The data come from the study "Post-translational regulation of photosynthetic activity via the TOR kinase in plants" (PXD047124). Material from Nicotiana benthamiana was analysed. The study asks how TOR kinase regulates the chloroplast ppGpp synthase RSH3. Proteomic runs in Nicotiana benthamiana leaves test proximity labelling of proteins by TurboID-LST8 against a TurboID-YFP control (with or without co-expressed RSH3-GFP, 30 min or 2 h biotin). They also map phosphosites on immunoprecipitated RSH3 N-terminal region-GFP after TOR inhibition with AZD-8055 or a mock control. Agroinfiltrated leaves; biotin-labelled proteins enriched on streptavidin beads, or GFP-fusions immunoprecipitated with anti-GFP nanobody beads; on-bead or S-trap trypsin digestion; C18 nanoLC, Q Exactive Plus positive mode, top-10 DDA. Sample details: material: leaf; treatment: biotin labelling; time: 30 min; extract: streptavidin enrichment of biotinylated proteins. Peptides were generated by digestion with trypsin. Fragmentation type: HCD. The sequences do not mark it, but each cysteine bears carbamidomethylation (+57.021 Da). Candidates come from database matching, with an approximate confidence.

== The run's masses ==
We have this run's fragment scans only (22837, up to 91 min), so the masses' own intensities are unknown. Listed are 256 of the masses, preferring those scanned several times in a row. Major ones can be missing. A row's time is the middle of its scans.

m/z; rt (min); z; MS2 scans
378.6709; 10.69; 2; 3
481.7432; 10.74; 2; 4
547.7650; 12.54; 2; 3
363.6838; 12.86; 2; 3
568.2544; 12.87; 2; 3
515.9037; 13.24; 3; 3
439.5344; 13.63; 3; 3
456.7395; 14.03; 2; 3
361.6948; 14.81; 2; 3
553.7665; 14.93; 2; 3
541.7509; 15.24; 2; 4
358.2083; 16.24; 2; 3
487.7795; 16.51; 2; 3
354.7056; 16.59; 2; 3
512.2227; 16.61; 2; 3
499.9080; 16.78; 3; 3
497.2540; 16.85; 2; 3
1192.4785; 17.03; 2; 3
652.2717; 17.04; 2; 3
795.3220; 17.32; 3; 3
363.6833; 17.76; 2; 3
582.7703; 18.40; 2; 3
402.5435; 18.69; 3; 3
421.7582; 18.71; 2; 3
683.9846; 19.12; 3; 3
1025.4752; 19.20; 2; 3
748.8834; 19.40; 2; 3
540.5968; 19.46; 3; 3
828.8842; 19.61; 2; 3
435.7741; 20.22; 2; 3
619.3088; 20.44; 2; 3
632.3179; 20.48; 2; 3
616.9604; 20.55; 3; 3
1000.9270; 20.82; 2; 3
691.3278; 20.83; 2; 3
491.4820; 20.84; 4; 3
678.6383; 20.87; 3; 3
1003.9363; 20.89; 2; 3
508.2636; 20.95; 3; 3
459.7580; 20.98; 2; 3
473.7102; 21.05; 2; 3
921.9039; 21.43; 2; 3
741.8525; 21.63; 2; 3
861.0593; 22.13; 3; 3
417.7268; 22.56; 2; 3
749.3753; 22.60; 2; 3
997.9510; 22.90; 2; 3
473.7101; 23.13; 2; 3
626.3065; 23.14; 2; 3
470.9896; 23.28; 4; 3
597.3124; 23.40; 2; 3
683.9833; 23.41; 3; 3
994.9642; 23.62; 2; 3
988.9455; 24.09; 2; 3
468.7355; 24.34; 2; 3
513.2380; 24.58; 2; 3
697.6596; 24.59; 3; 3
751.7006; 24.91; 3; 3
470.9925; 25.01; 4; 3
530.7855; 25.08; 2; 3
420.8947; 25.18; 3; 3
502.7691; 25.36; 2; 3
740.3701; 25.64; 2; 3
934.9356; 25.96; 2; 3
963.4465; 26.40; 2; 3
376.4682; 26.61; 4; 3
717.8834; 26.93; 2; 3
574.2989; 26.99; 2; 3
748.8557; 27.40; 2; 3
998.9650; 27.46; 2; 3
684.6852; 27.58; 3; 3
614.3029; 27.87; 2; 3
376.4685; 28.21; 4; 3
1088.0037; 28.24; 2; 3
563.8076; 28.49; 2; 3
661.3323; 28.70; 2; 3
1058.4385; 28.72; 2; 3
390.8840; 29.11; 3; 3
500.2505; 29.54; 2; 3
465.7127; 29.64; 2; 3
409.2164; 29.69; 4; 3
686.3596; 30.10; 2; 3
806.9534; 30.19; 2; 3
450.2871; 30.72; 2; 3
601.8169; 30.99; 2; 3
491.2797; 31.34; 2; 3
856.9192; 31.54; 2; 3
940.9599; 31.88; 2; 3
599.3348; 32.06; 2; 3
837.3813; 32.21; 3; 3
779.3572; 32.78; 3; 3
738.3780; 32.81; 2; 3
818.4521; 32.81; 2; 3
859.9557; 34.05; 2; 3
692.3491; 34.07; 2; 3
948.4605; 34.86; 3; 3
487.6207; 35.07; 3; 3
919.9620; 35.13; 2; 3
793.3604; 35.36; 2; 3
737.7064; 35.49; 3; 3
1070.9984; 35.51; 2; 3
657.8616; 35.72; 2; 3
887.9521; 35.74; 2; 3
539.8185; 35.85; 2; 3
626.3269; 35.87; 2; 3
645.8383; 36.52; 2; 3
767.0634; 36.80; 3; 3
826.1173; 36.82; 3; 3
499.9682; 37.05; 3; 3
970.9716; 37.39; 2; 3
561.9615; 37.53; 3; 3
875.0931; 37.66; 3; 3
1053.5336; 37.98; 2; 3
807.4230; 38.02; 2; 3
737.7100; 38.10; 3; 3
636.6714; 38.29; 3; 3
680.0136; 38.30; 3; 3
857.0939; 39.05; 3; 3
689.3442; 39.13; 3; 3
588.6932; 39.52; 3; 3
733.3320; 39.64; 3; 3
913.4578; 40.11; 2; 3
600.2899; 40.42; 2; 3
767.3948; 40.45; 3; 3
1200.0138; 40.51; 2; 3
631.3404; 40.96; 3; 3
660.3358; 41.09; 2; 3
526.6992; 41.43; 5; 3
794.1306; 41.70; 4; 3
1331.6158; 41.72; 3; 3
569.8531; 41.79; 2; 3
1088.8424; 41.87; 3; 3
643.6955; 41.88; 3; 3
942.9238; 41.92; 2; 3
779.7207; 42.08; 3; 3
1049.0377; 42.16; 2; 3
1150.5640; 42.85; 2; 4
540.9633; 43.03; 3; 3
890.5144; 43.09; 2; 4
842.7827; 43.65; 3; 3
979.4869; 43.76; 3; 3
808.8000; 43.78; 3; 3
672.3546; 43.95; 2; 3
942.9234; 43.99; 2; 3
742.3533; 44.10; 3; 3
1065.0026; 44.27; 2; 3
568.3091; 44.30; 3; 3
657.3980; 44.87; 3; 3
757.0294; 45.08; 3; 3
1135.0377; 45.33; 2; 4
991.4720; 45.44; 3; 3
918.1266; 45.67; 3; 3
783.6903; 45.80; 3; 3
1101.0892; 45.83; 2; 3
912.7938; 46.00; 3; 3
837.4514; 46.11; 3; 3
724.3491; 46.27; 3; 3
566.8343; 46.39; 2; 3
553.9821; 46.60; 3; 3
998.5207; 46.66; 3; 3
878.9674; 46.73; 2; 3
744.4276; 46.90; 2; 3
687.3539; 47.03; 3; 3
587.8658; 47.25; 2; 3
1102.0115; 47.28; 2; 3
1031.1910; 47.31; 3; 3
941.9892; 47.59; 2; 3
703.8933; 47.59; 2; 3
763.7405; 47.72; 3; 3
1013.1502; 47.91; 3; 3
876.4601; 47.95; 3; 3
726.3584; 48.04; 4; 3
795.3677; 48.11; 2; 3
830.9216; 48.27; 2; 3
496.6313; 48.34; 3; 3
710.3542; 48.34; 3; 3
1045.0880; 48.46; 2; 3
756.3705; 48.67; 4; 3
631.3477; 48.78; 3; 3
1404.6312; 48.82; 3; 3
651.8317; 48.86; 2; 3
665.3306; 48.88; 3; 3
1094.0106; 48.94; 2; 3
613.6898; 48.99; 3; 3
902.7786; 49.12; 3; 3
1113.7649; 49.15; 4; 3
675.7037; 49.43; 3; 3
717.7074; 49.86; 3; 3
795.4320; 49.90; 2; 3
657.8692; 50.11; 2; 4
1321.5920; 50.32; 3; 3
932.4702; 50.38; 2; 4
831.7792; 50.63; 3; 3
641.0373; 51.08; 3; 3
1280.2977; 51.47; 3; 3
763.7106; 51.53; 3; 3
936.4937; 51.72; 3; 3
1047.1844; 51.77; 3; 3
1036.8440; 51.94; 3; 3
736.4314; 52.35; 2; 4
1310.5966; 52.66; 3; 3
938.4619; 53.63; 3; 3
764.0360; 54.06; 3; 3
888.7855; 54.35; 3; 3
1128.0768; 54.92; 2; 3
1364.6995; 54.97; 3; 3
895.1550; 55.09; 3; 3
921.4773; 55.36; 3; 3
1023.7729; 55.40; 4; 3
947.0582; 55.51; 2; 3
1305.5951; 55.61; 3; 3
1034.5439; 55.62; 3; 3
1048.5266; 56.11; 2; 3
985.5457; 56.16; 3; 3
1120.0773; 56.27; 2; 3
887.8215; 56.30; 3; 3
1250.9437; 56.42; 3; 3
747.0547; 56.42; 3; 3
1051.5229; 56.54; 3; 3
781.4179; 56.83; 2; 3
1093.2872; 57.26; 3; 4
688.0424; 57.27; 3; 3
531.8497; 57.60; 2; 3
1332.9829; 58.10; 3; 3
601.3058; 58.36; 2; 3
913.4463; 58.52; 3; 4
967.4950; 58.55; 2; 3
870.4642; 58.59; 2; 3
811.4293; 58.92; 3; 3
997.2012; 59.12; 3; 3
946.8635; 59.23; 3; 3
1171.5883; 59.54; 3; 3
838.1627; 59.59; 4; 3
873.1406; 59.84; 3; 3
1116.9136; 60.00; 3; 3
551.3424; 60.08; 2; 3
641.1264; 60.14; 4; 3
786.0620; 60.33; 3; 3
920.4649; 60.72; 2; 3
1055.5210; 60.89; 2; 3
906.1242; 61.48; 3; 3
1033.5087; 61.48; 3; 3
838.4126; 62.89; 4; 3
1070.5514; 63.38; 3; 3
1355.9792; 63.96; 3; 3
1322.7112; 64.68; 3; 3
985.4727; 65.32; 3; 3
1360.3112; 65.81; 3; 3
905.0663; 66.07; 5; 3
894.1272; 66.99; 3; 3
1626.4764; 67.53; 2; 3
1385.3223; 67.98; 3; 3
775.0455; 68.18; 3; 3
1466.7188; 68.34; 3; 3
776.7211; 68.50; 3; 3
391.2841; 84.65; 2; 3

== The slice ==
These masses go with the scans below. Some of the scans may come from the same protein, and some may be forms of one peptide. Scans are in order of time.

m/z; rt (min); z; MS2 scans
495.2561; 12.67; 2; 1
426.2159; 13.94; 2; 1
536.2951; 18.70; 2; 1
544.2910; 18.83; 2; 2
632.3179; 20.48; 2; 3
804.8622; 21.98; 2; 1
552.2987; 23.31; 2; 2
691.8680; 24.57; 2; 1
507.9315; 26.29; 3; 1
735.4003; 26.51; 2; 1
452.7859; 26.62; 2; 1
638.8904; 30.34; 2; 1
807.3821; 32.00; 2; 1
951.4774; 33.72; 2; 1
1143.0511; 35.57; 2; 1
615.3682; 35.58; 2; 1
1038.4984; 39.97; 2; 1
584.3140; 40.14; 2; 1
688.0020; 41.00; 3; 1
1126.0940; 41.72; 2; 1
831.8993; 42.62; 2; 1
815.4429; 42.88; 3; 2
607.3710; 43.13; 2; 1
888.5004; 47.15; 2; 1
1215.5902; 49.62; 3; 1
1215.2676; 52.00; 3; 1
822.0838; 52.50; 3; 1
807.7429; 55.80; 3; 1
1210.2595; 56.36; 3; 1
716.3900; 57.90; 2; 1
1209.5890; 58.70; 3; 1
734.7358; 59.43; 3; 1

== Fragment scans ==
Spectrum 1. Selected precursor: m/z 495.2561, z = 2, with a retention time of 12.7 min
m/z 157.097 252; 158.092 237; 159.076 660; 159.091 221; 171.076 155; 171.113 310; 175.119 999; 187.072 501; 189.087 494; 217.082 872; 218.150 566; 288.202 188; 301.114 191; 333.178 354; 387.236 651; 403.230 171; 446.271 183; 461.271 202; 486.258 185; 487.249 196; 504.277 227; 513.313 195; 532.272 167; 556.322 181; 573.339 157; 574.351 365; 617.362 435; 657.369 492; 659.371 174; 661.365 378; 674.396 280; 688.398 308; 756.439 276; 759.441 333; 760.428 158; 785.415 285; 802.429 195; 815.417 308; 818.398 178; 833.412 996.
Peptide call: GVGDSQASIR
Match confidence: 0.98
Alternatives: none in contention
Protein: Translational activator GCN1 isoform X1 (LOC104225374, A0A1U7WMG3, Nicotiana sylvestris)
Interpreted peaks:
b2	157.10
y1-NH3	158.09
y1	175.12
y2	288.20
y4	446.27
y5-H2O	556.32
y6	661.37
y8	833.41

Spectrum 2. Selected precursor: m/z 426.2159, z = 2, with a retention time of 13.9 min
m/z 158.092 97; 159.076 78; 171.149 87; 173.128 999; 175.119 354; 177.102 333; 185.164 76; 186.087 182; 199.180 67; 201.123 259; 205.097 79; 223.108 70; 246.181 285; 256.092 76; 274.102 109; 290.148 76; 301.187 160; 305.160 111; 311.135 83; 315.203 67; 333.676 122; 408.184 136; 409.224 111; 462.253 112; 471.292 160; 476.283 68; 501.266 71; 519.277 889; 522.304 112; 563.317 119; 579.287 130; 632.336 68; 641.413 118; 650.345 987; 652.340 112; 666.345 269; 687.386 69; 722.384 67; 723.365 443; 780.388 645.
Peptide call: AGGFGSEVK
Match confidence: 0.99
Alternatives: none in contention
Protein: Glutamyl-tRNA(Gln) amidotransferase subunit A, chloroplastic/mitochondrial (LOC104246811, A0A1U7YQ78, Nicotiana sylvestris)
Interpreted peaks:
a3	158.09
b3	186.09
y2	246.18
int(GSE-H2O)	256.09
int(GSE)	274.10
y6++	333.68
y4	462.25
y5-H2O	501.27
y5	519.28
y6	666.35
y7	723.37
y8	780.39

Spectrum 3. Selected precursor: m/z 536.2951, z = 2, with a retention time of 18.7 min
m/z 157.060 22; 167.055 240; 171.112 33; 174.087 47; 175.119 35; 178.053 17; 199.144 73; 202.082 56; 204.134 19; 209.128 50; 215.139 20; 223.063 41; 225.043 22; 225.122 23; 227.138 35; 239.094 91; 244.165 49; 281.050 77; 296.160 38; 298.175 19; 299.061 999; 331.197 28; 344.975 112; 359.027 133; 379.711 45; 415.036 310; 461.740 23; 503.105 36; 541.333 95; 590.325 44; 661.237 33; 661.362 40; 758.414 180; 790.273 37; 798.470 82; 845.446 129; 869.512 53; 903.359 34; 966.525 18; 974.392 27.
Peptide call: NSAGSLPLSPK isolated at M+1
Match confidence: 0.80
Alternatives: none in contention
Protein: Beta-xylosidase/alpha-L-arabinofuranosidase 2-like (LOC104214542, A0A1U7VL11, Nicotiana sylvestris), if the peptide is right
Interpreted peaks:
a2	174.09
b2	202.08
y2-NH3	227.14
y2	244.17
y3	331.20
y5	541.33
y8	798.47
y9	869.51

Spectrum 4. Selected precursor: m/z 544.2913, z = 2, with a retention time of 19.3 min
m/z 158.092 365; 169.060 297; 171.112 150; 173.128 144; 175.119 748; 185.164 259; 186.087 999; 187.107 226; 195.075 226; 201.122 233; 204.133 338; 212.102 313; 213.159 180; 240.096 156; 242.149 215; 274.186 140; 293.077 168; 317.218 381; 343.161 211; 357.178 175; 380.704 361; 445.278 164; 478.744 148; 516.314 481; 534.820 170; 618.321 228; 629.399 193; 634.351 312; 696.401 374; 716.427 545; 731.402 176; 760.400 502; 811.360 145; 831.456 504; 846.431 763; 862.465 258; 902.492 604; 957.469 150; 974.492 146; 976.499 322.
Peptide call: IQDLNETVR
Match confidence: 0.85
Alternatives: IQDINELSR [0.05]
Protein: Mitochondrial import inner membrane translocase subunit TIM44-2 isoform X1 (LOC107828135, A0A1S4DCE1, Nicotiana tabacum)
Interpreted peaks, taking the likeliest candidate:
y1-NH3	158.09
y1	175.12
b2	242.15
y2	274.19
int(DLN)	343.16
b3	357.18
y8-H2O++	478.74
y5	618.32
y6	731.40
y7	846.43
y8-NH3	957.47
y8	974.49

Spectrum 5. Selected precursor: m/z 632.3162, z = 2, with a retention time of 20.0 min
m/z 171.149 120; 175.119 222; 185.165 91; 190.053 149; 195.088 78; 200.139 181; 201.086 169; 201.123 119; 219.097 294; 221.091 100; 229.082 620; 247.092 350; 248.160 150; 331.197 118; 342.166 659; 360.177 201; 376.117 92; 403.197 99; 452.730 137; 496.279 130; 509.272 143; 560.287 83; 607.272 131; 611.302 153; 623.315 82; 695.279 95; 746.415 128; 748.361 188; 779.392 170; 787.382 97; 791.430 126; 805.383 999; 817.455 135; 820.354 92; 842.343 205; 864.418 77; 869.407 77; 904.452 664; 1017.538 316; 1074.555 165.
Peptide call: not identified

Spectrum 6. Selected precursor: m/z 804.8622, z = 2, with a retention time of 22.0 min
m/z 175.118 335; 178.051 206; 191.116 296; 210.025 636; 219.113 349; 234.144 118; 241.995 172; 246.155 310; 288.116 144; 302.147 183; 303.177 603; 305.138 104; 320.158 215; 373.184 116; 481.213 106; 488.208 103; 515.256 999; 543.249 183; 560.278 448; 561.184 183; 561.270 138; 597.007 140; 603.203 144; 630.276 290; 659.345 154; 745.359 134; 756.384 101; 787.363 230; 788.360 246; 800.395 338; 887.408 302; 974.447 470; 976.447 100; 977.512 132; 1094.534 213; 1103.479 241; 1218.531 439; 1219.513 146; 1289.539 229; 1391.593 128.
Peptide call: AFTADESSGLDPDQR
Match confidence: 0.99
Alternatives: none in contention
Protein: Isoamylase 3, chloroplastic-like (LOC104235975, A0A1U7XMD4, Nicotiana sylvestris)
Interpreted peaks:
y1	175.12
a2	191.12
b2	219.11
int(TAD)	288.12
b3-H2O	302.15
y2	303.18
b3	320.16
b4-H2O	373.18
b5-H2O	488.21
y4	515.26
y10-H2O++	543.25
y5	630.28
y7	800.40
y8	887.41
y9	974.45
y10	1103.48
y11	1218.53
y12	1289.54

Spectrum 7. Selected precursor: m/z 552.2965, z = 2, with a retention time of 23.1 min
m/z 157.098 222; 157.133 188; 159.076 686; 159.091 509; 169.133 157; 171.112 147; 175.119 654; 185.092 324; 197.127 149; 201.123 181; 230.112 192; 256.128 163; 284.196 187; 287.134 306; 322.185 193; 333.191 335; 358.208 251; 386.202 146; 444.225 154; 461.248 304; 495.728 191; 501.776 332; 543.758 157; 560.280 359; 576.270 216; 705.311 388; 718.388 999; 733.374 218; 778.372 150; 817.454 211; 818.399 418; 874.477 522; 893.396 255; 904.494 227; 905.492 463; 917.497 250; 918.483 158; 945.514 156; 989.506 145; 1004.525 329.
Peptide call: TGAGVGSIQWK
Match confidence: 0.99
Alternatives: none in contention
Protein: Glycosyltransferase (UGT73A24, A0A977XRW0, Nicotiana benthamiana)
Interpreted peaks:
int(GV)	157.10
b2	159.08
immonium W	159.09
int(SI)	201.12
b3	230.11
b4	287.13
y2	333.19
a5	358.21
b5	386.20
y3-NH3	444.23
y3	461.25
y10++	501.78
y6	718.39
y7	817.45
y8	874.48
y9	945.51

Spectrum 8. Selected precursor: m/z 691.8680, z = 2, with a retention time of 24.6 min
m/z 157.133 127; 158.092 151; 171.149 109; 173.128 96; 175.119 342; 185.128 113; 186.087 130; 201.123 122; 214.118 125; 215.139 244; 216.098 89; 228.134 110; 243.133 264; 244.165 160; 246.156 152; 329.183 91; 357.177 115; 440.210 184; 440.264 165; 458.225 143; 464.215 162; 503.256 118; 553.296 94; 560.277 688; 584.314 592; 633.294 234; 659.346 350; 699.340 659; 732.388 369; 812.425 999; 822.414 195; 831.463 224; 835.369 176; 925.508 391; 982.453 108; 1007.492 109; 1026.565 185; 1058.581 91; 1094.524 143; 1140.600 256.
Peptide call: LENTLLDGSPAPR
Match confidence: 0.99
Alternatives: none in contention
Protein: non-specific serine/threonine protein kinase (LOC104225891, A0A1U7WN32, Nicotiana sylvestris)
Interpreted peaks:
y1-NH3	158.09
y1	175.12
a2	215.14
int(NT)	216.10
b2	243.13
a3	329.18
b3	357.18
b4-H2O	440.21
y4	440.26
b4	458.23
b5-H2O	553.30
y6	584.31
y7	699.34
y8	812.43
y9	925.51
y10	1026.57
y11	1140.60

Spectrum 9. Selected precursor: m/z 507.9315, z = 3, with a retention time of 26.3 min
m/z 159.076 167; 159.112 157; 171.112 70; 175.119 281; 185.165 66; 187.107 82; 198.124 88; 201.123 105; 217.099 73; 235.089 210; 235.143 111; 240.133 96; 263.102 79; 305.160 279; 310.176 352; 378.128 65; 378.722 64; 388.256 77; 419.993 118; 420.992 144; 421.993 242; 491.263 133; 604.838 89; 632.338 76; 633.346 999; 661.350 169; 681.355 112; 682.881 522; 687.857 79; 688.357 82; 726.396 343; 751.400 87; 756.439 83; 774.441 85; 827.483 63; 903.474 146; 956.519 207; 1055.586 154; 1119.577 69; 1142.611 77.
Peptide call: FDDLKELGSEAAVK
Match confidence: 0.99
Alternatives: none in contention
Protein: Obg-like ATPase 1 (LOC104248933, A0A1U7YXY2, Nicotiana sylvestris)
Interpreted peaks:
y3++	159.11
b2	263.10
b3	378.13
y4	388.26
y7	661.35
y13++	687.86
y13++ 13C	688.36
y8	774.44
y9	903.47

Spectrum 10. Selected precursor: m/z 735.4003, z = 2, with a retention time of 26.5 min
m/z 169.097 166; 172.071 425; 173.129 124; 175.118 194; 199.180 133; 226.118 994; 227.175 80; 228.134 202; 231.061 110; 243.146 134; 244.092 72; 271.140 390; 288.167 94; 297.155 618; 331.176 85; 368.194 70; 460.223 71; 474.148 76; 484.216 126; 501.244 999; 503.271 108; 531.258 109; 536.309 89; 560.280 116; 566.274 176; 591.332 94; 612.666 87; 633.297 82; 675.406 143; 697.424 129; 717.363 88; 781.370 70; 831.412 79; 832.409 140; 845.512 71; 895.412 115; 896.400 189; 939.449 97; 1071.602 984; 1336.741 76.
Peptide call: GNVQPEAVLQTVSK
Match confidence: 0.90
Alternatives: none in contention
Protein: Copper transport protein ATX1 isoform X1 (LOC104230148, A0A1U7WV43, Nicotiana sylvestris)
Interpreted peaks:
b2	172.07
a3	243.15
b3	271.14
y10++	536.31
y11-H2O++	591.33
y6	675.41
y8	845.51
y10	1071.60

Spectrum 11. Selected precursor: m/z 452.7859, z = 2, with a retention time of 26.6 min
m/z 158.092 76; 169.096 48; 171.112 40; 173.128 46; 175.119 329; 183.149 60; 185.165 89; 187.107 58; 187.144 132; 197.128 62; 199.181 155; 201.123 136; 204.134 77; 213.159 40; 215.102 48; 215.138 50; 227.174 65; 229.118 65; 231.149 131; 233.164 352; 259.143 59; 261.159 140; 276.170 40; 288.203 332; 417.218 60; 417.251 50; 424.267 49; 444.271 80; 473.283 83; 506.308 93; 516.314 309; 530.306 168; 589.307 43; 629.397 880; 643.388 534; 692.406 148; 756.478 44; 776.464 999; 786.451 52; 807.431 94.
Peptide call: KFLVELR
Match confidence: 0.99
Alternatives: none in contention
Protein: ATP synthase subunit alpha, chloroplastic (atpA, Q3C1H4, Nicotiana sylvestris)
Interpreted peaks:
y1-NH3	158.09
y1	175.12
int(LV-CO)	185.17
int(VE-CO)	201.12
int(LV)	213.16
int(VE)	229.12
int(FL-CO)	233.16
b2-NH3	259.14
int(FL)	261.16
b2	276.17
y2	288.20
precursor-NH3++	444.27
y4	516.31
y5	629.40
y6	776.46

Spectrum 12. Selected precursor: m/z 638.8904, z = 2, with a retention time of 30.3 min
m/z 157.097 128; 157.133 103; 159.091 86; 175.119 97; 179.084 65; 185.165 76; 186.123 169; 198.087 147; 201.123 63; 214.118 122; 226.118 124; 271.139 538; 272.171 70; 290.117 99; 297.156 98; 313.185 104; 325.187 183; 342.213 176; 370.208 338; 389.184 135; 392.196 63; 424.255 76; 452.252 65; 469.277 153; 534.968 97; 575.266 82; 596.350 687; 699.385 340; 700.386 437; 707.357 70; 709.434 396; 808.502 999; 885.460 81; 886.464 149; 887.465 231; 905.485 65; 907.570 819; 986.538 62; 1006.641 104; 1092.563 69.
Peptide call: GVNVVVIPAGVPR
Match confidence: 0.99
Alternatives: none in contention
Protein: malate dehydrogenase (LOC104227965, A0A1U7WVE0, Nicotiana sylvestris)
Interpreted peaks:
b2	157.10
y1	175.12
int(VN-CO)	186.12
int(VN)	214.12
int(PAG)	226.12
b3	271.14
y2	272.17
int(VNV)	313.19
int(PAGV)	325.19
a4	342.21
b4	370.21
b5-NH3	452.25
b5	469.28
y6	596.35
y7	709.43
y8	808.50
y9	907.57
y10	1006.64

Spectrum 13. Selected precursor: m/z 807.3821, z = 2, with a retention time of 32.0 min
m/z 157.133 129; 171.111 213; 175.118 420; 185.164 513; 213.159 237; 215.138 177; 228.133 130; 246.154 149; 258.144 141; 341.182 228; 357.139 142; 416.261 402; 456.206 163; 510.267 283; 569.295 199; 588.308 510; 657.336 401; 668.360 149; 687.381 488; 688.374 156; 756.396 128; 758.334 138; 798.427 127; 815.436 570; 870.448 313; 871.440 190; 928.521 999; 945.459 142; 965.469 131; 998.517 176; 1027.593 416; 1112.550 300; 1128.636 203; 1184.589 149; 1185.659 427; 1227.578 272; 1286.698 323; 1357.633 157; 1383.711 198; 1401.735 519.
Peptide call: SGIEDNQNVFSTFR
Match confidence: 0.99
Alternatives: none in contention
Protein: CCR4-NOT transcription complex subunit 1 isoform X1 (LOC104226614, A0A1U7WQH5, Nicotiana sylvestris)
Interpreted peaks:
y1	175.12
b3	258.14
y4	510.27
y5	657.34
y6	756.40
y7	870.45
y8	998.52
y9	1112.55
y10	1227.58

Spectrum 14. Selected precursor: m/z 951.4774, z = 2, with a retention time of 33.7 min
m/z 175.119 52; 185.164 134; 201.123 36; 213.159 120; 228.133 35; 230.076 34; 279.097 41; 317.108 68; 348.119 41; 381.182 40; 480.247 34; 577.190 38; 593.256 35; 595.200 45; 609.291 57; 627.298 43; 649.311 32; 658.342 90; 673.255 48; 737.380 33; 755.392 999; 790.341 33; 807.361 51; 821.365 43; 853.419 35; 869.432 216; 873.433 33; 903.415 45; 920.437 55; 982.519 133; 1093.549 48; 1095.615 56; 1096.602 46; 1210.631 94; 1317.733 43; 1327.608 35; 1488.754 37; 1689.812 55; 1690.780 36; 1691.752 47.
Peptide call: VLSNDYDLLNPPADVEK
Match confidence: 0.90
Alternatives: none in contention
Protein: 40S ribosomal protein S27 (LOC107784453, A0A1S3Z9D9, Nicotiana tabacum)
Interpreted peaks:
a2	185.16
int(LS)	201.12
b2	213.16
int(LN)	228.13
int(ND)	230.08
int(DY)	279.10
int(SND)	317.11
int(PPADV)	480.25
int(PPADVE)	609.29
y6	658.34
y7-H2O	737.38
y7	755.39
b7	807.36
y8	869.43
b8-NH3	903.42
b8	920.44
y9	982.52
y10	1095.62
y11	1210.63
y15	1689.81

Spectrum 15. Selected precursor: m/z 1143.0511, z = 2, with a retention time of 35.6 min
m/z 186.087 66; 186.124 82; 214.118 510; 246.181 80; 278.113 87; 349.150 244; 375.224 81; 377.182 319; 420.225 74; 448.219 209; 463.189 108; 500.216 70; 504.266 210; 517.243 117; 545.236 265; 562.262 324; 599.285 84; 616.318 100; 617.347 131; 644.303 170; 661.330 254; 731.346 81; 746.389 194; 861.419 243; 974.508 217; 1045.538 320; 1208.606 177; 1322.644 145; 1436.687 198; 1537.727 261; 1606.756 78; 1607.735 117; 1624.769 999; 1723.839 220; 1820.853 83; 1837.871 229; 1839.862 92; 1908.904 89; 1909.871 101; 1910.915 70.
Peptide call: VNYANVSTNNYALDEIEEVK
Match confidence: 0.99
Alternatives: none in contention
Protein: Photosystem I reaction center subunit IV A, chloroplastic (PSAEA, Q41228, Nicotiana sylvestris)
Interpreted peaks:
int(AN)	186.09
a2	186.12
b2	214.12
y2	246.18
int(NY)	278.11
int(NYA)	349.15
y3	375.22
b3	377.18
a4	420.23
b4	448.22
y4	504.27
b5-NH3	545.24
b5	562.26
y5	617.35
b6-NH3	644.30
b6	661.33
y6	746.39
y7	861.42
y8	974.51
y9	1045.54
y10	1208.61
y11	1322.64
y12	1436.69
y13	1537.73
y14-H2O	1606.76
y14-NH3	1607.74
y14	1624.77
y15	1723.84
y16-NH3	1820.85
y16	1837.87
y17	1908.90

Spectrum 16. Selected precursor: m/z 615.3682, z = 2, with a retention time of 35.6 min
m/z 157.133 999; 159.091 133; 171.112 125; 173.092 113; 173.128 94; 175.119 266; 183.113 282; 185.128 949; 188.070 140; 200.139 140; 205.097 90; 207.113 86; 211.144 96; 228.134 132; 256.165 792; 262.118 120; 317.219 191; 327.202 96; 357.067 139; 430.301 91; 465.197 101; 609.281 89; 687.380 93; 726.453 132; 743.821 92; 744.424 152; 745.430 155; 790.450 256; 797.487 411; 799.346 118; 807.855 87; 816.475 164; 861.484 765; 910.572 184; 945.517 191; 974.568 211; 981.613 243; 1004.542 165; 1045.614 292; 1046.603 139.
Peptide call: ALAIANM(+15.99)VLGLK
Match confidence: 0.99
Alternatives: none in contention
Protein: Acetyl-CoA carboxylase 1 (LOC107784654, A0AC58SC23, Nicotiana tabacum)
Interpreted peaks:
a2	157.13
int(LG)	171.11
b2	185.13
b3	256.17
y3	317.22
y4	430.30
y7-CH4SO	726.45
y7	790.45
y8-CH4SO	797.49
y8	861.48
y9-CH4SO	910.57
y9	974.57
y10-CH4SO	981.61
y10	1045.61

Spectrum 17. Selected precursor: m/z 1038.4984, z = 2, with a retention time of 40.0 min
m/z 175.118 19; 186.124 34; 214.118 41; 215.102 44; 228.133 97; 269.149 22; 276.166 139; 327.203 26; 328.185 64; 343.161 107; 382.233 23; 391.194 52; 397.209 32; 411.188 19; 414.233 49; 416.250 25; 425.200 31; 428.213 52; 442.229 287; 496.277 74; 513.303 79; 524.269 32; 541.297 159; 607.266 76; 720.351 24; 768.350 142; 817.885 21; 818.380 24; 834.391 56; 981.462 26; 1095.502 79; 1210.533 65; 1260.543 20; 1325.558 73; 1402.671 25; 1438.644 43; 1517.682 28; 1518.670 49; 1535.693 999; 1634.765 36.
Peptide call: VDLNVPLDDNFNITDDTR
Match confidence: 0.99
Alternatives: none in contention
Protein: a variant or close relative of Phosphoglycerate kinase, cytosolic (Q42962, Nicotiana tabacum)
Interpreted peaks:
y1	175.12
int(NV-CO)	186.12
int(NV)	214.12
b2	215.10
int(LN)	228.13
y2	276.17
int(LNV)	327.20
b3	328.19
int(DLN)	343.16
y3	391.19
a4	414.23
b4-NH3	425.20
b4	442.23
a5	513.30
b5-NH3	524.27
b5	541.30
y5	607.27
y6	720.35
y13++	768.35
y14++	817.89
y14++ 13C	818.38
y7	834.39
y8	981.46
y9	1095.50
y10	1210.53
y11	1325.56
y12	1438.64
y13-H2O	1517.68
y13-NH3	1518.67
y13	1535.69
y14	1634.77

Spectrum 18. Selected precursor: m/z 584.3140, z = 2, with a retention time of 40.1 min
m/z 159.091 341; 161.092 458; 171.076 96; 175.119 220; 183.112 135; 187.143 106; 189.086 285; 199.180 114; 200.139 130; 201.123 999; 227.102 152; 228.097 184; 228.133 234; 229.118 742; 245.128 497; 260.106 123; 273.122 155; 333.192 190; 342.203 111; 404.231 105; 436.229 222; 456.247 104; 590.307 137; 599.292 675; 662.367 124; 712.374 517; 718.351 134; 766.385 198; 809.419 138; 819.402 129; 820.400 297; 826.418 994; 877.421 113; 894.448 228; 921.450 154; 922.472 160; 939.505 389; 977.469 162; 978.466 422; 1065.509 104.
Peptide call: DLLNIYNFR
Match confidence: 0.99
Alternatives: none in contention
Protein: Bifunctional 3-dehydroquinate dehydratase/shikimate dehydrogenase, chloroplastic-like isoform X1 (LOC107767464, A0AC58TSP0, Nicotiana tabacum)
Interpreted peaks:
y1	175.12
int(LN-CO)	200.14
a2	201.12
int(LN)	228.13
b2	229.12
b3	342.20
y3	436.23
b4	456.25
y4	599.29
y5	712.37
y6	826.42
y7-NH3	922.47
y7	939.51

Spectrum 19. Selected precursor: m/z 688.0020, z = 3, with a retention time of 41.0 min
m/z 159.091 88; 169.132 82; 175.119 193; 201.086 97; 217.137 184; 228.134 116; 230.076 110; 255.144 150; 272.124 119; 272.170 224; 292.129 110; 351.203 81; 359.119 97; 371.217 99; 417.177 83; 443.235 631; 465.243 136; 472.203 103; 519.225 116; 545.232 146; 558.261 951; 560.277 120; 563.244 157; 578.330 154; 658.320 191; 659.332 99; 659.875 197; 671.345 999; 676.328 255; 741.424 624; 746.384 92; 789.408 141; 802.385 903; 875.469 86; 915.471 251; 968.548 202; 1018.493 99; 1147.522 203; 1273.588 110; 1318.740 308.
Peptide call: EAAYQIINDELMLDGNPR
Match confidence: 0.99
Alternatives: none in contention
Protein: Glutamate decarboxylase (LOC104229813, A0A1U7X1S0, Nicotiana sylvestris)
Interpreted peaks:
y1	175.12
b2	201.09
int(IN)	228.13
int(ND)	230.08
y2-NH3	255.14
b3	272.12
y2	272.17
int(YQ)	292.13
int(NDE)	359.12
b4-H2O	417.18
y4	443.24
int(INDE)	472.20
b5-H2O	545.23
y5	558.26
b5	563.24
b6-H2O	658.32
y6	671.35
b6	676.33
b7	789.41
y7	802.39
y8	915.47
b10	1147.52
y11	1273.59

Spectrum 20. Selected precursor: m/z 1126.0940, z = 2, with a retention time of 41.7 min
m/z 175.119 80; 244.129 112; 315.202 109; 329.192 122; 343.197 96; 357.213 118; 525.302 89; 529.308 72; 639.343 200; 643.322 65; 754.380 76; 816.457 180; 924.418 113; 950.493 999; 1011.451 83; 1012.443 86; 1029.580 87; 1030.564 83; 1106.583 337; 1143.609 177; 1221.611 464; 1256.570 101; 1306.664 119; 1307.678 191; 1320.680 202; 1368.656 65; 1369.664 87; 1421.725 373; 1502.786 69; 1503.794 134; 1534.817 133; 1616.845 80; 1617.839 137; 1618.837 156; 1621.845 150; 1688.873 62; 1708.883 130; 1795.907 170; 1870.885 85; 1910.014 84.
Peptide call: VSGVLSSSLTVDGVPVDSYLTR
Match confidence: 0.99
Alternatives: none in contention
Protein: V-type proton ATPase subunit C (LOC104234953, A0A1U7XB84, Nicotiana sylvestris)
Interpreted peaks:
y1	175.12
b3	244.13
a4	315.20
b4	343.20
int(SGVL)	357.21
b6-H2O	525.30
y5	639.34
y6	754.38
y8	950.49
y10	1106.58
y11	1221.61
y12	1320.68
y13	1421.73
y14	1534.82
y15	1621.85
y16	1708.88
y17	1795.91

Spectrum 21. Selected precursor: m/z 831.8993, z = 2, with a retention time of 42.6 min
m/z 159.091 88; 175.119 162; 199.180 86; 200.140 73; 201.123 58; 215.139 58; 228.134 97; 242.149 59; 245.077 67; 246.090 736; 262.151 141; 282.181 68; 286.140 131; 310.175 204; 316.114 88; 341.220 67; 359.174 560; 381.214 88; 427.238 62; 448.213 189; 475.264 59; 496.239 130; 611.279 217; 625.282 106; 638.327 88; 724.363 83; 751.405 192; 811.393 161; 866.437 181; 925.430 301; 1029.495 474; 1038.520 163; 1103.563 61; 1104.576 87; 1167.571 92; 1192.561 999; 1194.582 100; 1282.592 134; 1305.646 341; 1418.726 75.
Peptide call: (-17.03)-QVVADELNSLYGESR
Match confidence: 0.99
Alternatives: none in contention
Protein: Glutamyl-tRNA(Gln) amidotransferase subunit A, chloroplastic/mitochondrial (LOC104246811, A0A1U7YQ78, Nicotiana sylvestris)
Interpreted peaks:
y1	175.12
y2	262.15
a3	282.18
int(VAD)	286.14
b3	310.18
int(ADE)	316.11
b4	381.21
y4	448.21
b5	496.24
y5	611.28
b6	625.28
y6	724.36
y7	811.39
y8	925.43
y9	1038.52
y10	1167.57
y11	1282.59

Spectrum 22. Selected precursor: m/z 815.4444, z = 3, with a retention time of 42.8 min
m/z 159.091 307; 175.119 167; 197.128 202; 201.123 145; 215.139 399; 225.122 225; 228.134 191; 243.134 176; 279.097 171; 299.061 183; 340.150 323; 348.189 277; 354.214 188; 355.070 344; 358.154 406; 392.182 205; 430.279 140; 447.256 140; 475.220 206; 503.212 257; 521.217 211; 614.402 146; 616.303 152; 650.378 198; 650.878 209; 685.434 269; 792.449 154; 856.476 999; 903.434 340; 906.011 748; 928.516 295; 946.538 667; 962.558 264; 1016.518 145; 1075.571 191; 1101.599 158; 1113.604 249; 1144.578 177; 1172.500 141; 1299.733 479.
Peptide call: ELDYLVGAVANPQKPFAAIVGGSK
Match confidence: 0.90
Alternatives: none in contention
Protein: Phosphoglycerate kinase, cytosolic (Q42962, Nicotiana tabacum)
Interpreted peaks:
a2	215.14
b2-H2O	225.12
int(VGA)	228.13
b2	243.13
int(DY)	279.10
b3-H2O	340.15
y4	348.19
int(PQK)	354.21
int(LDY)	392.18
y5	447.26
b4-H2O	503.21
b4	521.22
b5-H2O	616.30
y13++	650.38
y13++ 13C	650.88
y16++	792.45
y18++	856.48
y19++	906.01
y10-H2O	928.52
y10	946.54
y20++	962.56
y22++	1101.60
y13	1299.73

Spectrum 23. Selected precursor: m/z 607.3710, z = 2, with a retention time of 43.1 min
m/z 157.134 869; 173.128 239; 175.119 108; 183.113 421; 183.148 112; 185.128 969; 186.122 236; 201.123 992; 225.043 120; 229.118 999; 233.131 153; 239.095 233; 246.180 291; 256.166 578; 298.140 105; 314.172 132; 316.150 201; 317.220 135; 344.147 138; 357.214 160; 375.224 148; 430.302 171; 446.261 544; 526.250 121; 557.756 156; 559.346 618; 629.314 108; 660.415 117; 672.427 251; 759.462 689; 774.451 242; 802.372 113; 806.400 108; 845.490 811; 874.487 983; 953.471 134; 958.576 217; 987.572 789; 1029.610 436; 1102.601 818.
Compared with scan 16, this peptide measures about 15.99 Da lighter. Recurring here: scan 16's b2, b3, y3 and y4. Shifted by that mass: that scan's y7 to 774.45, y8 to 845.49, y9 to 958.58, y10 to 1029.61.
Peptide call: ALAIANMVLGLK
Match confidence: 0.99
Alternatives: none in contention
Protein: Acetyl-CoA carboxylase 1 (LOC107784654, A0AC58SC23, Nicotiana tabacum)
Interpreted peaks:
a2	157.13
b2	185.13
b3	256.17
y3	317.22
y4	430.30
y6	660.42
y7	774.45
y8	845.49
y9	958.58
y10	1029.61

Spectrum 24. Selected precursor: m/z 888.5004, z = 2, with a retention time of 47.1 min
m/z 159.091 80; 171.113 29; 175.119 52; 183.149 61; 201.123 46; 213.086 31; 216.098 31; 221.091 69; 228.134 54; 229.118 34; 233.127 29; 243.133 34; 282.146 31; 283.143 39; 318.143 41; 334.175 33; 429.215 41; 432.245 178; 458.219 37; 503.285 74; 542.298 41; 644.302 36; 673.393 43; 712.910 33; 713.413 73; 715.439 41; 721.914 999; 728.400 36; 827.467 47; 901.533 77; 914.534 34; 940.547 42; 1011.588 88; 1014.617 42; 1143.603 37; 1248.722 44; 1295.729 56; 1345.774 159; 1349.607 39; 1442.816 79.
Peptide call: YGLPPSFLSVVLAPSTK
Match confidence: 0.99
Alternatives: none in contention
Protein: V-type proton ATPase subunit C (LOC104234953, A0A1U7XB84, Nicotiana sylvestris)
Interpreted peaks:
int(GL)	171.11
int(LS)	201.12
b2	221.09
int(PPS)	282.15
b3	334.18
int(PPSF)	429.22
y4	432.25
y5	503.29
int(PPSFL)	542.30
y13++	673.39
y14-H2O++	712.91
y14-NH3++	713.41
y7	715.44
y14++	721.91
y9	901.53
y10	1014.62
y12	1248.72
y13	1345.77
y14	1442.82

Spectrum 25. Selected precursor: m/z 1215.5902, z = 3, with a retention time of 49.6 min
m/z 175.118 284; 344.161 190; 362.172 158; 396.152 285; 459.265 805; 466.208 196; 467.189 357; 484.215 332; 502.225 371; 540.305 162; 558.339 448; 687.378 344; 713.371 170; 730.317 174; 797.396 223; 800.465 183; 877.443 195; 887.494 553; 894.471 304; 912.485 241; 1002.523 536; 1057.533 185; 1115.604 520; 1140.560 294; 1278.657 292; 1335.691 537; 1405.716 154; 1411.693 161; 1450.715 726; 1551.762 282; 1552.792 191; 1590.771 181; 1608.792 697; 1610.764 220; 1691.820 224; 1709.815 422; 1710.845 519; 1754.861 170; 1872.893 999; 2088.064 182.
Peptide call: QSQSAPLTVEEQIM(+15.99)TIYTGTN(+0.98)GYLDSLEVGQVR
Match confidence: 0.99
Alternatives: none in contention
Protein: ATP synthase subunit alpha, chloroplastic (atpA, Q3C1H4, Nicotiana sylvestris)
Interpreted peaks:
y1	175.12
b3	344.16
int(IM(+15.99)T)	362.17
y4	459.27
b5-H2O	484.22
b5	502.23
int(PLTVE)	540.31
y5	558.34
y6	687.38
y7	800.47
y8	887.49
b9-H2O	894.47
b9	912.49
y9	1002.52
y10	1115.60
y11	1278.66
y12	1335.69
b13	1411.69
y13	1450.72
y14	1551.76
y15-H2O	1590.77
y15	1608.79
y16-H2O	1691.82
y16	1709.82
b16-H2O	1754.86
y17	1872.89

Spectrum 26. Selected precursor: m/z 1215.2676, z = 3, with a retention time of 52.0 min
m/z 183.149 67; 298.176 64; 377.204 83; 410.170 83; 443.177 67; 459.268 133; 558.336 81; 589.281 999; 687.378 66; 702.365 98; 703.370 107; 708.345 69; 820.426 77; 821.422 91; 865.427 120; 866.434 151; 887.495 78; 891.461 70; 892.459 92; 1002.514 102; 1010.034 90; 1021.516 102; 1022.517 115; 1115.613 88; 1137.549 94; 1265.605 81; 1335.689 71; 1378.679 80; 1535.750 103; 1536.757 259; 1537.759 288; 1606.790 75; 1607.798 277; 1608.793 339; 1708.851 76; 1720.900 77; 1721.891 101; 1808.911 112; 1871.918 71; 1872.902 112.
Compared with scan 25, this peptide measures about 0.97 Da lighter. Shared peaks include scan 25's y4, y5, y6, y8, y9, y10 and y12. Moved by the same mass: that scan's y15 to 1607.80, y16 to 1708.85, y17 to 1871.92.
Peptide call: QSQSAPLTVEEQIM(+15.99)TIYTGTNGYLDSLEVGQVR
Match confidence: 0.90
Alternatives: none in contention
Protein: ATP synthase subunit alpha, chloroplastic (atpA, Q3C1H4, Nicotiana sylvestris)
Interpreted peaks:
y4	459.27
y5	558.34
y6	687.38
y8	887.50
y9	1002.51
y10	1115.61
y12	1335.69
y15	1607.80
y15 13C	1608.79
y16	1708.85
y17	1871.92

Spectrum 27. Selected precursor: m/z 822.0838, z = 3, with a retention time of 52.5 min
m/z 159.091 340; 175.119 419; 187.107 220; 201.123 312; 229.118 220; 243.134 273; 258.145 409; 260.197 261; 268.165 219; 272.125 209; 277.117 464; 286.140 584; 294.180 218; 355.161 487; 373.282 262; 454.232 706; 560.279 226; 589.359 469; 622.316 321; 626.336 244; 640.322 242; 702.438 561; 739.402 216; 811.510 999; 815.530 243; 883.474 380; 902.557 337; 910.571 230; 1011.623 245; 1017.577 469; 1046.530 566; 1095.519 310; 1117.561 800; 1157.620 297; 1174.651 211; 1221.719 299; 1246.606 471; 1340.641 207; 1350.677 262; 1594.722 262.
Peptide call: AAETVVSVIDEEGM(+15.99)DSLLSELLK
Match confidence: 0.99
Alternatives: none in contention
Protein: Translational activator GCN1 isoform X1 (LOC104225374, A0A1U7WMG3, Nicotiana sylvestris)
Interpreted peaks:
y2	260.20
b3	272.13
b4-H2O	355.16
y3	373.28
b5-H2O	454.23
y5	589.36
b7-H2O	640.32
y6	702.44
b8-H2O	739.40
y7	815.53
y8	902.56
y9	1017.58
y19++	1046.53
y12	1350.68
y14	1594.72

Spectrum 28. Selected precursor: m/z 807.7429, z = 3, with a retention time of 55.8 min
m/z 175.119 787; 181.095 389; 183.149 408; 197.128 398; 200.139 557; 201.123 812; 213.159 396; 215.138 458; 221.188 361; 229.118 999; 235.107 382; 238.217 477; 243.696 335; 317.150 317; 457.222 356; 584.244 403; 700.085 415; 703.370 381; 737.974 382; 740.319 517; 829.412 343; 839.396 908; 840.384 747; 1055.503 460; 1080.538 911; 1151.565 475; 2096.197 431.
Peptide call: DLIDISPTLTEAAGAIVDDSFTR isolated at M+1
Match confidence: 0.90
Alternatives: none in contention
Protein: Glycerol-3-phosphate acyltransferase 3 (LOC104222866, A0A1U7W1J6, Nicotiana sylvestris)
Interpreted peaks:
y1	175.12
int(TL-H2O)	197.13
a2	201.12
int(IV)	213.16
int(TL)	215.14
b2	229.12
int(SF)	235.11
b4	457.22
y6	740.32
y7	839.40
y10	1080.54
y11	1151.57

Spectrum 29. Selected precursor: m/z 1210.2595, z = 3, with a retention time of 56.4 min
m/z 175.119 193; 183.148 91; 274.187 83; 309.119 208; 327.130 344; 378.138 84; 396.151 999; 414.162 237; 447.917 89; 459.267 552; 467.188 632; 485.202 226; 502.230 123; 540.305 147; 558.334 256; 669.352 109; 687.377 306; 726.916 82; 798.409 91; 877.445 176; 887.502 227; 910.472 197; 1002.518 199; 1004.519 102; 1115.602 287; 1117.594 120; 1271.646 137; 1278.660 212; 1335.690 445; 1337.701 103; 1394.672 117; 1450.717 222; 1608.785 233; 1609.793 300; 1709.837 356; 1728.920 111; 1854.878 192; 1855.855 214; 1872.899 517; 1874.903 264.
Against scan 25, this peptide measures about 15.99 Da lighter. Shared peaks include scan 25's y9, y10, y11, y12, y13, y15, y16 and y17.
Peptide call: QSQSAPLTVEEQIMTIYTGTN(+0.98)GYLDSLEVGQVR
Match confidence: 0.90
Alternatives: none in contention
Protein: ATP synthase subunit alpha, chloroplastic (atpA, Q3C1H4, Nicotiana sylvestris)
Interpreted peaks:
y1	175.12
y2	274.19
b3-NH3	327.13
b4-NH3	414.16
y4	459.27
b5-NH3	485.20
b5	502.23
int(PLTVE)	540.31
y5	558.33
y6	687.38
y8	887.50
y9	1002.52
y10	1115.60
y11	1278.66
y12	1335.69
b13-NH3	1394.67
y13	1450.72
y15	1608.79
y15 13C	1609.79
y16	1709.84
y17-H2O	1854.88
y17-NH3	1855.86
y17	1872.90

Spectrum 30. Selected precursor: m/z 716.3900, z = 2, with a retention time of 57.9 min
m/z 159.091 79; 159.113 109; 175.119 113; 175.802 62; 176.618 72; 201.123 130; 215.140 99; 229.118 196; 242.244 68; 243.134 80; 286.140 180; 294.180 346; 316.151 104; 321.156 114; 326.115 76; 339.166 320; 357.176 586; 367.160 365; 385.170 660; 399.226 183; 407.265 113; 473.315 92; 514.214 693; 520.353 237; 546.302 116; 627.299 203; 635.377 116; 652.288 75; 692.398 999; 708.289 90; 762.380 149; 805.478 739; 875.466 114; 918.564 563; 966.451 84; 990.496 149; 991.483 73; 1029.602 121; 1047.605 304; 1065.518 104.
Peptide call: (-17.03)-QSSVELLGDLLFK
Match confidence: 0.99
Alternatives: none in contention
Protein: Translational activator GCN1 isoform X1 (LOC104225374, A0A1U7WMG3, Nicotiana sylvestris)
Interpreted peaks:
int(VE-CO)	201.12
int(EL-CO)	215.14
int(VE)	229.12
int(EL)	243.13
int(LGD)	286.14
y2	294.18
int(SVE)	316.15
a4	357.18
b4-H2O	367.16
b4	385.17
int(LLGD)	399.23
y3	407.27
b5	514.21
y4	520.35
b6	627.30
y5	635.38
y6	692.40
y7	805.48
y8	918.56
y9-H2O	1029.60
y9	1047.61

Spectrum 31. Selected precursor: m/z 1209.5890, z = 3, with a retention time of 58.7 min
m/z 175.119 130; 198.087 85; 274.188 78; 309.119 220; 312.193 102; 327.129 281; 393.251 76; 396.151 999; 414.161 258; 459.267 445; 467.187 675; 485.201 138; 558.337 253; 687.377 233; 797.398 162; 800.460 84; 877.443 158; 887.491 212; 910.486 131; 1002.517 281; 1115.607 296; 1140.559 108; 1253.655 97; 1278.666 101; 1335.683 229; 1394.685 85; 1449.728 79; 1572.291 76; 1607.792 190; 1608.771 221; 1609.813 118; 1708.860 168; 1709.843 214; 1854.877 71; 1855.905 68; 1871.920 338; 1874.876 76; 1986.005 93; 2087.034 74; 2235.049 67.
Compared with scan 26, this peptide measures about 17.04 Da lighter. The peaks in common include scan 26's y6, y8, y9, y10, y12, y15, y16 and y17.
Peptide call: (-17.03)-QSQSAPLTVEEQIM(+15.99)TIYTGTNGYLDSLEVGQVR
Match confidence: 0.99
Alternatives: none in contention
Protein: ATP synthase subunit alpha, chloroplastic (atpA, Q3C1H4, Nicotiana sylvestris)
Interpreted peaks:
y1	175.12
y2	274.19
b3-H2O	309.12
int(PLT)	312.19
b3	327.13
b4-H2O	396.15
b4	414.16
y4	459.27
b5-H2O	467.19
b5	485.20
y5	558.34
y6	687.38
y7	800.46
b9-H2O	877.44
y8	887.49
y9	1002.52
y10	1115.61
y11	1278.67
y12	1335.68
b13	1394.69
y13	1449.73
y15	1607.79
y16	1708.86
y17-NH3	1854.88
y17	1871.92

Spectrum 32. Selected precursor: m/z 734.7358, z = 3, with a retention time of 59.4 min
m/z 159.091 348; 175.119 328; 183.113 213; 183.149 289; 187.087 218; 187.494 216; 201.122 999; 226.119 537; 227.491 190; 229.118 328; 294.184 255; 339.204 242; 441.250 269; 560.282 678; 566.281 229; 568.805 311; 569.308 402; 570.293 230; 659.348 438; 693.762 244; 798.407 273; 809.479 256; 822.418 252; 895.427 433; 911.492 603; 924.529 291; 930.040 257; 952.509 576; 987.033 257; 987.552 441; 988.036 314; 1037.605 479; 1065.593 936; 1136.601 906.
Peptide call: DLDEIRPIIPQLLDEFFK isolated at M+1
Match confidence: 0.90
Alternatives: none in contention
Protein: Probable importin-7 homolog (LOC104242680, A0A1U7Y280, Nicotiana sylvestris)
Interpreted peaks:
a2	201.12
int(PQ)	226.12
b2	229.12
y2	294.18
int(IPQ)	339.20
y3	441.25
y9-NH3++	560.28
y9++	568.81
y9++ 13C	569.31
y4	570.29
y6	798.41
y7	911.49
b8	952.51
y16++	987.03
a9	1037.61
b9	1065.59
y9	1136.60

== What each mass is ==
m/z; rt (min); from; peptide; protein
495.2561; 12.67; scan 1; GVGDSQASIR; Translational activator GCN1 isoform X1 (A0A1U7WMG3)
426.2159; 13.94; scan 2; AGGFGSEVK; Glutamyl-tRNA(Gln) amidotransferase subunit A, chloroplastic/mitochondrial (A0A1U7YQ78)
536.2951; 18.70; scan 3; NSAGSLPLSPK isolated at M+1 (uncertain); Beta-xylosidase/alpha-L-arabinofuranosidase 2-like (A0A1U7VL11), if the peptide is right
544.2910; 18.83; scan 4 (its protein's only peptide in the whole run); IQDLNETVR; Mitochondrial import inner membrane translocase subunit TIM44-2 isoform X1 (A0A1S4DCE1) (rests on one peptide)
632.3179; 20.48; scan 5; unknown; -
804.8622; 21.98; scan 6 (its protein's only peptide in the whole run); AFTADESSGLDPDQR; Isoamylase 3, chloroplastic-like (A0A1U7XMD4) (rests on one peptide)
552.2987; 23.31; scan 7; TGAGVGSIQWK; UGT73A24
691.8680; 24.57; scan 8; LENTLLDGSPAPR; non-specific serine/threonine protein kinase (A0A1U7WN32)
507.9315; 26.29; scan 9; FDDLKELGSEAAVK; Obg-like ATPase 1 (A0A1U7YXY2)
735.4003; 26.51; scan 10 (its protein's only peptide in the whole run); GNVQPEAVLQTVSK; Copper transport protein ATX1 isoform X1 (A0A1U7WV43) (rests on one peptide)
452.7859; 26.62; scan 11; KFLVELR; atpA
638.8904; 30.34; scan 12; GVNVVVIPAGVPR; malate dehydrogenase (A0A1U7WVE0)
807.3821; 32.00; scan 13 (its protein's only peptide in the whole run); SGIEDNQNVFSTFR; CCR4-NOT transcription complex subunit 1 isoform X1 (A0A1U7WQH5) (rests on one peptide)
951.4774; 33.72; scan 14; VLSNDYDLLNPPADVEK; 40S ribosomal protein S27 (A0A1S3Z9D9)
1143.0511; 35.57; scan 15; VNYANVSTNNYALDEIEEVK; PSAEA
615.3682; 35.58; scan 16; ALAIANM(+15.99)VLGLK; Acetyl-CoA carboxylase 1 (A0AC58SC23)
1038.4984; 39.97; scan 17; VDLNVPLDDNFNITDDTR; a variant or close relative of Phosphoglycerate kinase, cytosolic (Q42962)
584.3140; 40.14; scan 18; DLLNIYNFR; Bifunctional 3-dehydroquinate dehydratase/shikimate dehydrogenase, chloroplastic-like isoform X1 (A0AC58TSP0)
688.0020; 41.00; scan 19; EAAYQIINDELMLDGNPR; Glutamate decarboxylase (A0A1U7X1S0)
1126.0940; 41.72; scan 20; VSGVLSSSLTVDGVPVDSYLTR; V-type proton ATPase subunit C (A0A1U7XB84)
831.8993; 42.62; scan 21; (-17.03)-QVVADELNSLYGESR; Glutamyl-tRNA(Gln) amidotransferase subunit A, chloroplastic/mitochondrial (A0A1U7YQ78)
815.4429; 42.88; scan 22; ELDYLVGAVANPQKPFAAIVGGSK; Phosphoglycerate kinase, cytosolic (Q42962)
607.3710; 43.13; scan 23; ALAIANMVLGLK; Acetyl-CoA carboxylase 1 (A0AC58SC23)
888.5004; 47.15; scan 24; YGLPPSFLSVVLAPSTK; V-type proton ATPase subunit C (A0A1U7XB84)
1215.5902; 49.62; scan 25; QSQSAPLTVEEQIM(+15.99)TIYTGTN(+0.98)GYLDSLEVGQVR; atpA
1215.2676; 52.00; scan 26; QSQSAPLTVEEQIM(+15.99)TIYTGTNGYLDSLEVGQVR; atpA
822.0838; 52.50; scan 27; AAETVVSVIDEEGM(+15.99)DSLLSELLK; Translational activator GCN1 isoform X1 (A0A1U7WMG3)
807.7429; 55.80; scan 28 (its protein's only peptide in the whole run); DLIDISPTLTEAAGAIVDDSFTR isolated at M+1; Glycerol-3-phosphate acyltransferase 3 (A0A1U7W1J6) (rests on one peptide)
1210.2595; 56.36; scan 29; QSQSAPLTVEEQIMTIYTGTN(+0.98)GYLDSLEVGQVR; atpA
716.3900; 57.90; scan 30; (-17.03)-QSSVELLGDLLFK; Translational activator GCN1 isoform X1 (A0A1U7WMG3)
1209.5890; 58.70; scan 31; (-17.03)-QSQSAPLTVEEQIM(+15.99)TIYTGTNGYLDSLEVGQVR; atpA
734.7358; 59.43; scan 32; DLDEIRPIIPQLLDEFFK isolated at M+1; Probable importin-7 homolog (A0A1U7Y280)

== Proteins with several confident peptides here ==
- Scans 1, 27 and 30: 3 peptides of Translational activator GCN1 isoform X1 (LOC104225374, A0A1U7WMG3, Nicotiana sylvestris). These scans cover residues 1808-1820 and 2112-2144 of its 2648 residues.
- Scans 2 and 21: 2 peptides of Glutamyl-tRNA(Gln) amidotransferase subunit A, chloroplastic/mitochondrial (LOC104246811, A0A1U7YQ78, Nicotiana sylvestris). These scans cover residues 341-364 of its 504 residues.
- Scans 11, 25, 26, 29 and 31: 2 peptides of ATP synthase subunit alpha, chloroplastic (atpA, Q3C1H4, Nicotiana sylvestris). These scans cover residues 423-462 of its 507 residues.
- Scans 17 and 22: 2 peptides of Phosphoglycerate kinase, cytosolic (Q42962, Nicotiana tabacum) or of its close relatives.
- Scans 20 and 24: 2 peptides of V-type proton ATPase subunit C (LOC104234953, A0A1U7XB84, Nicotiana sylvestris). These scans cover residues 85-106 and 311-327 of its 376 residues.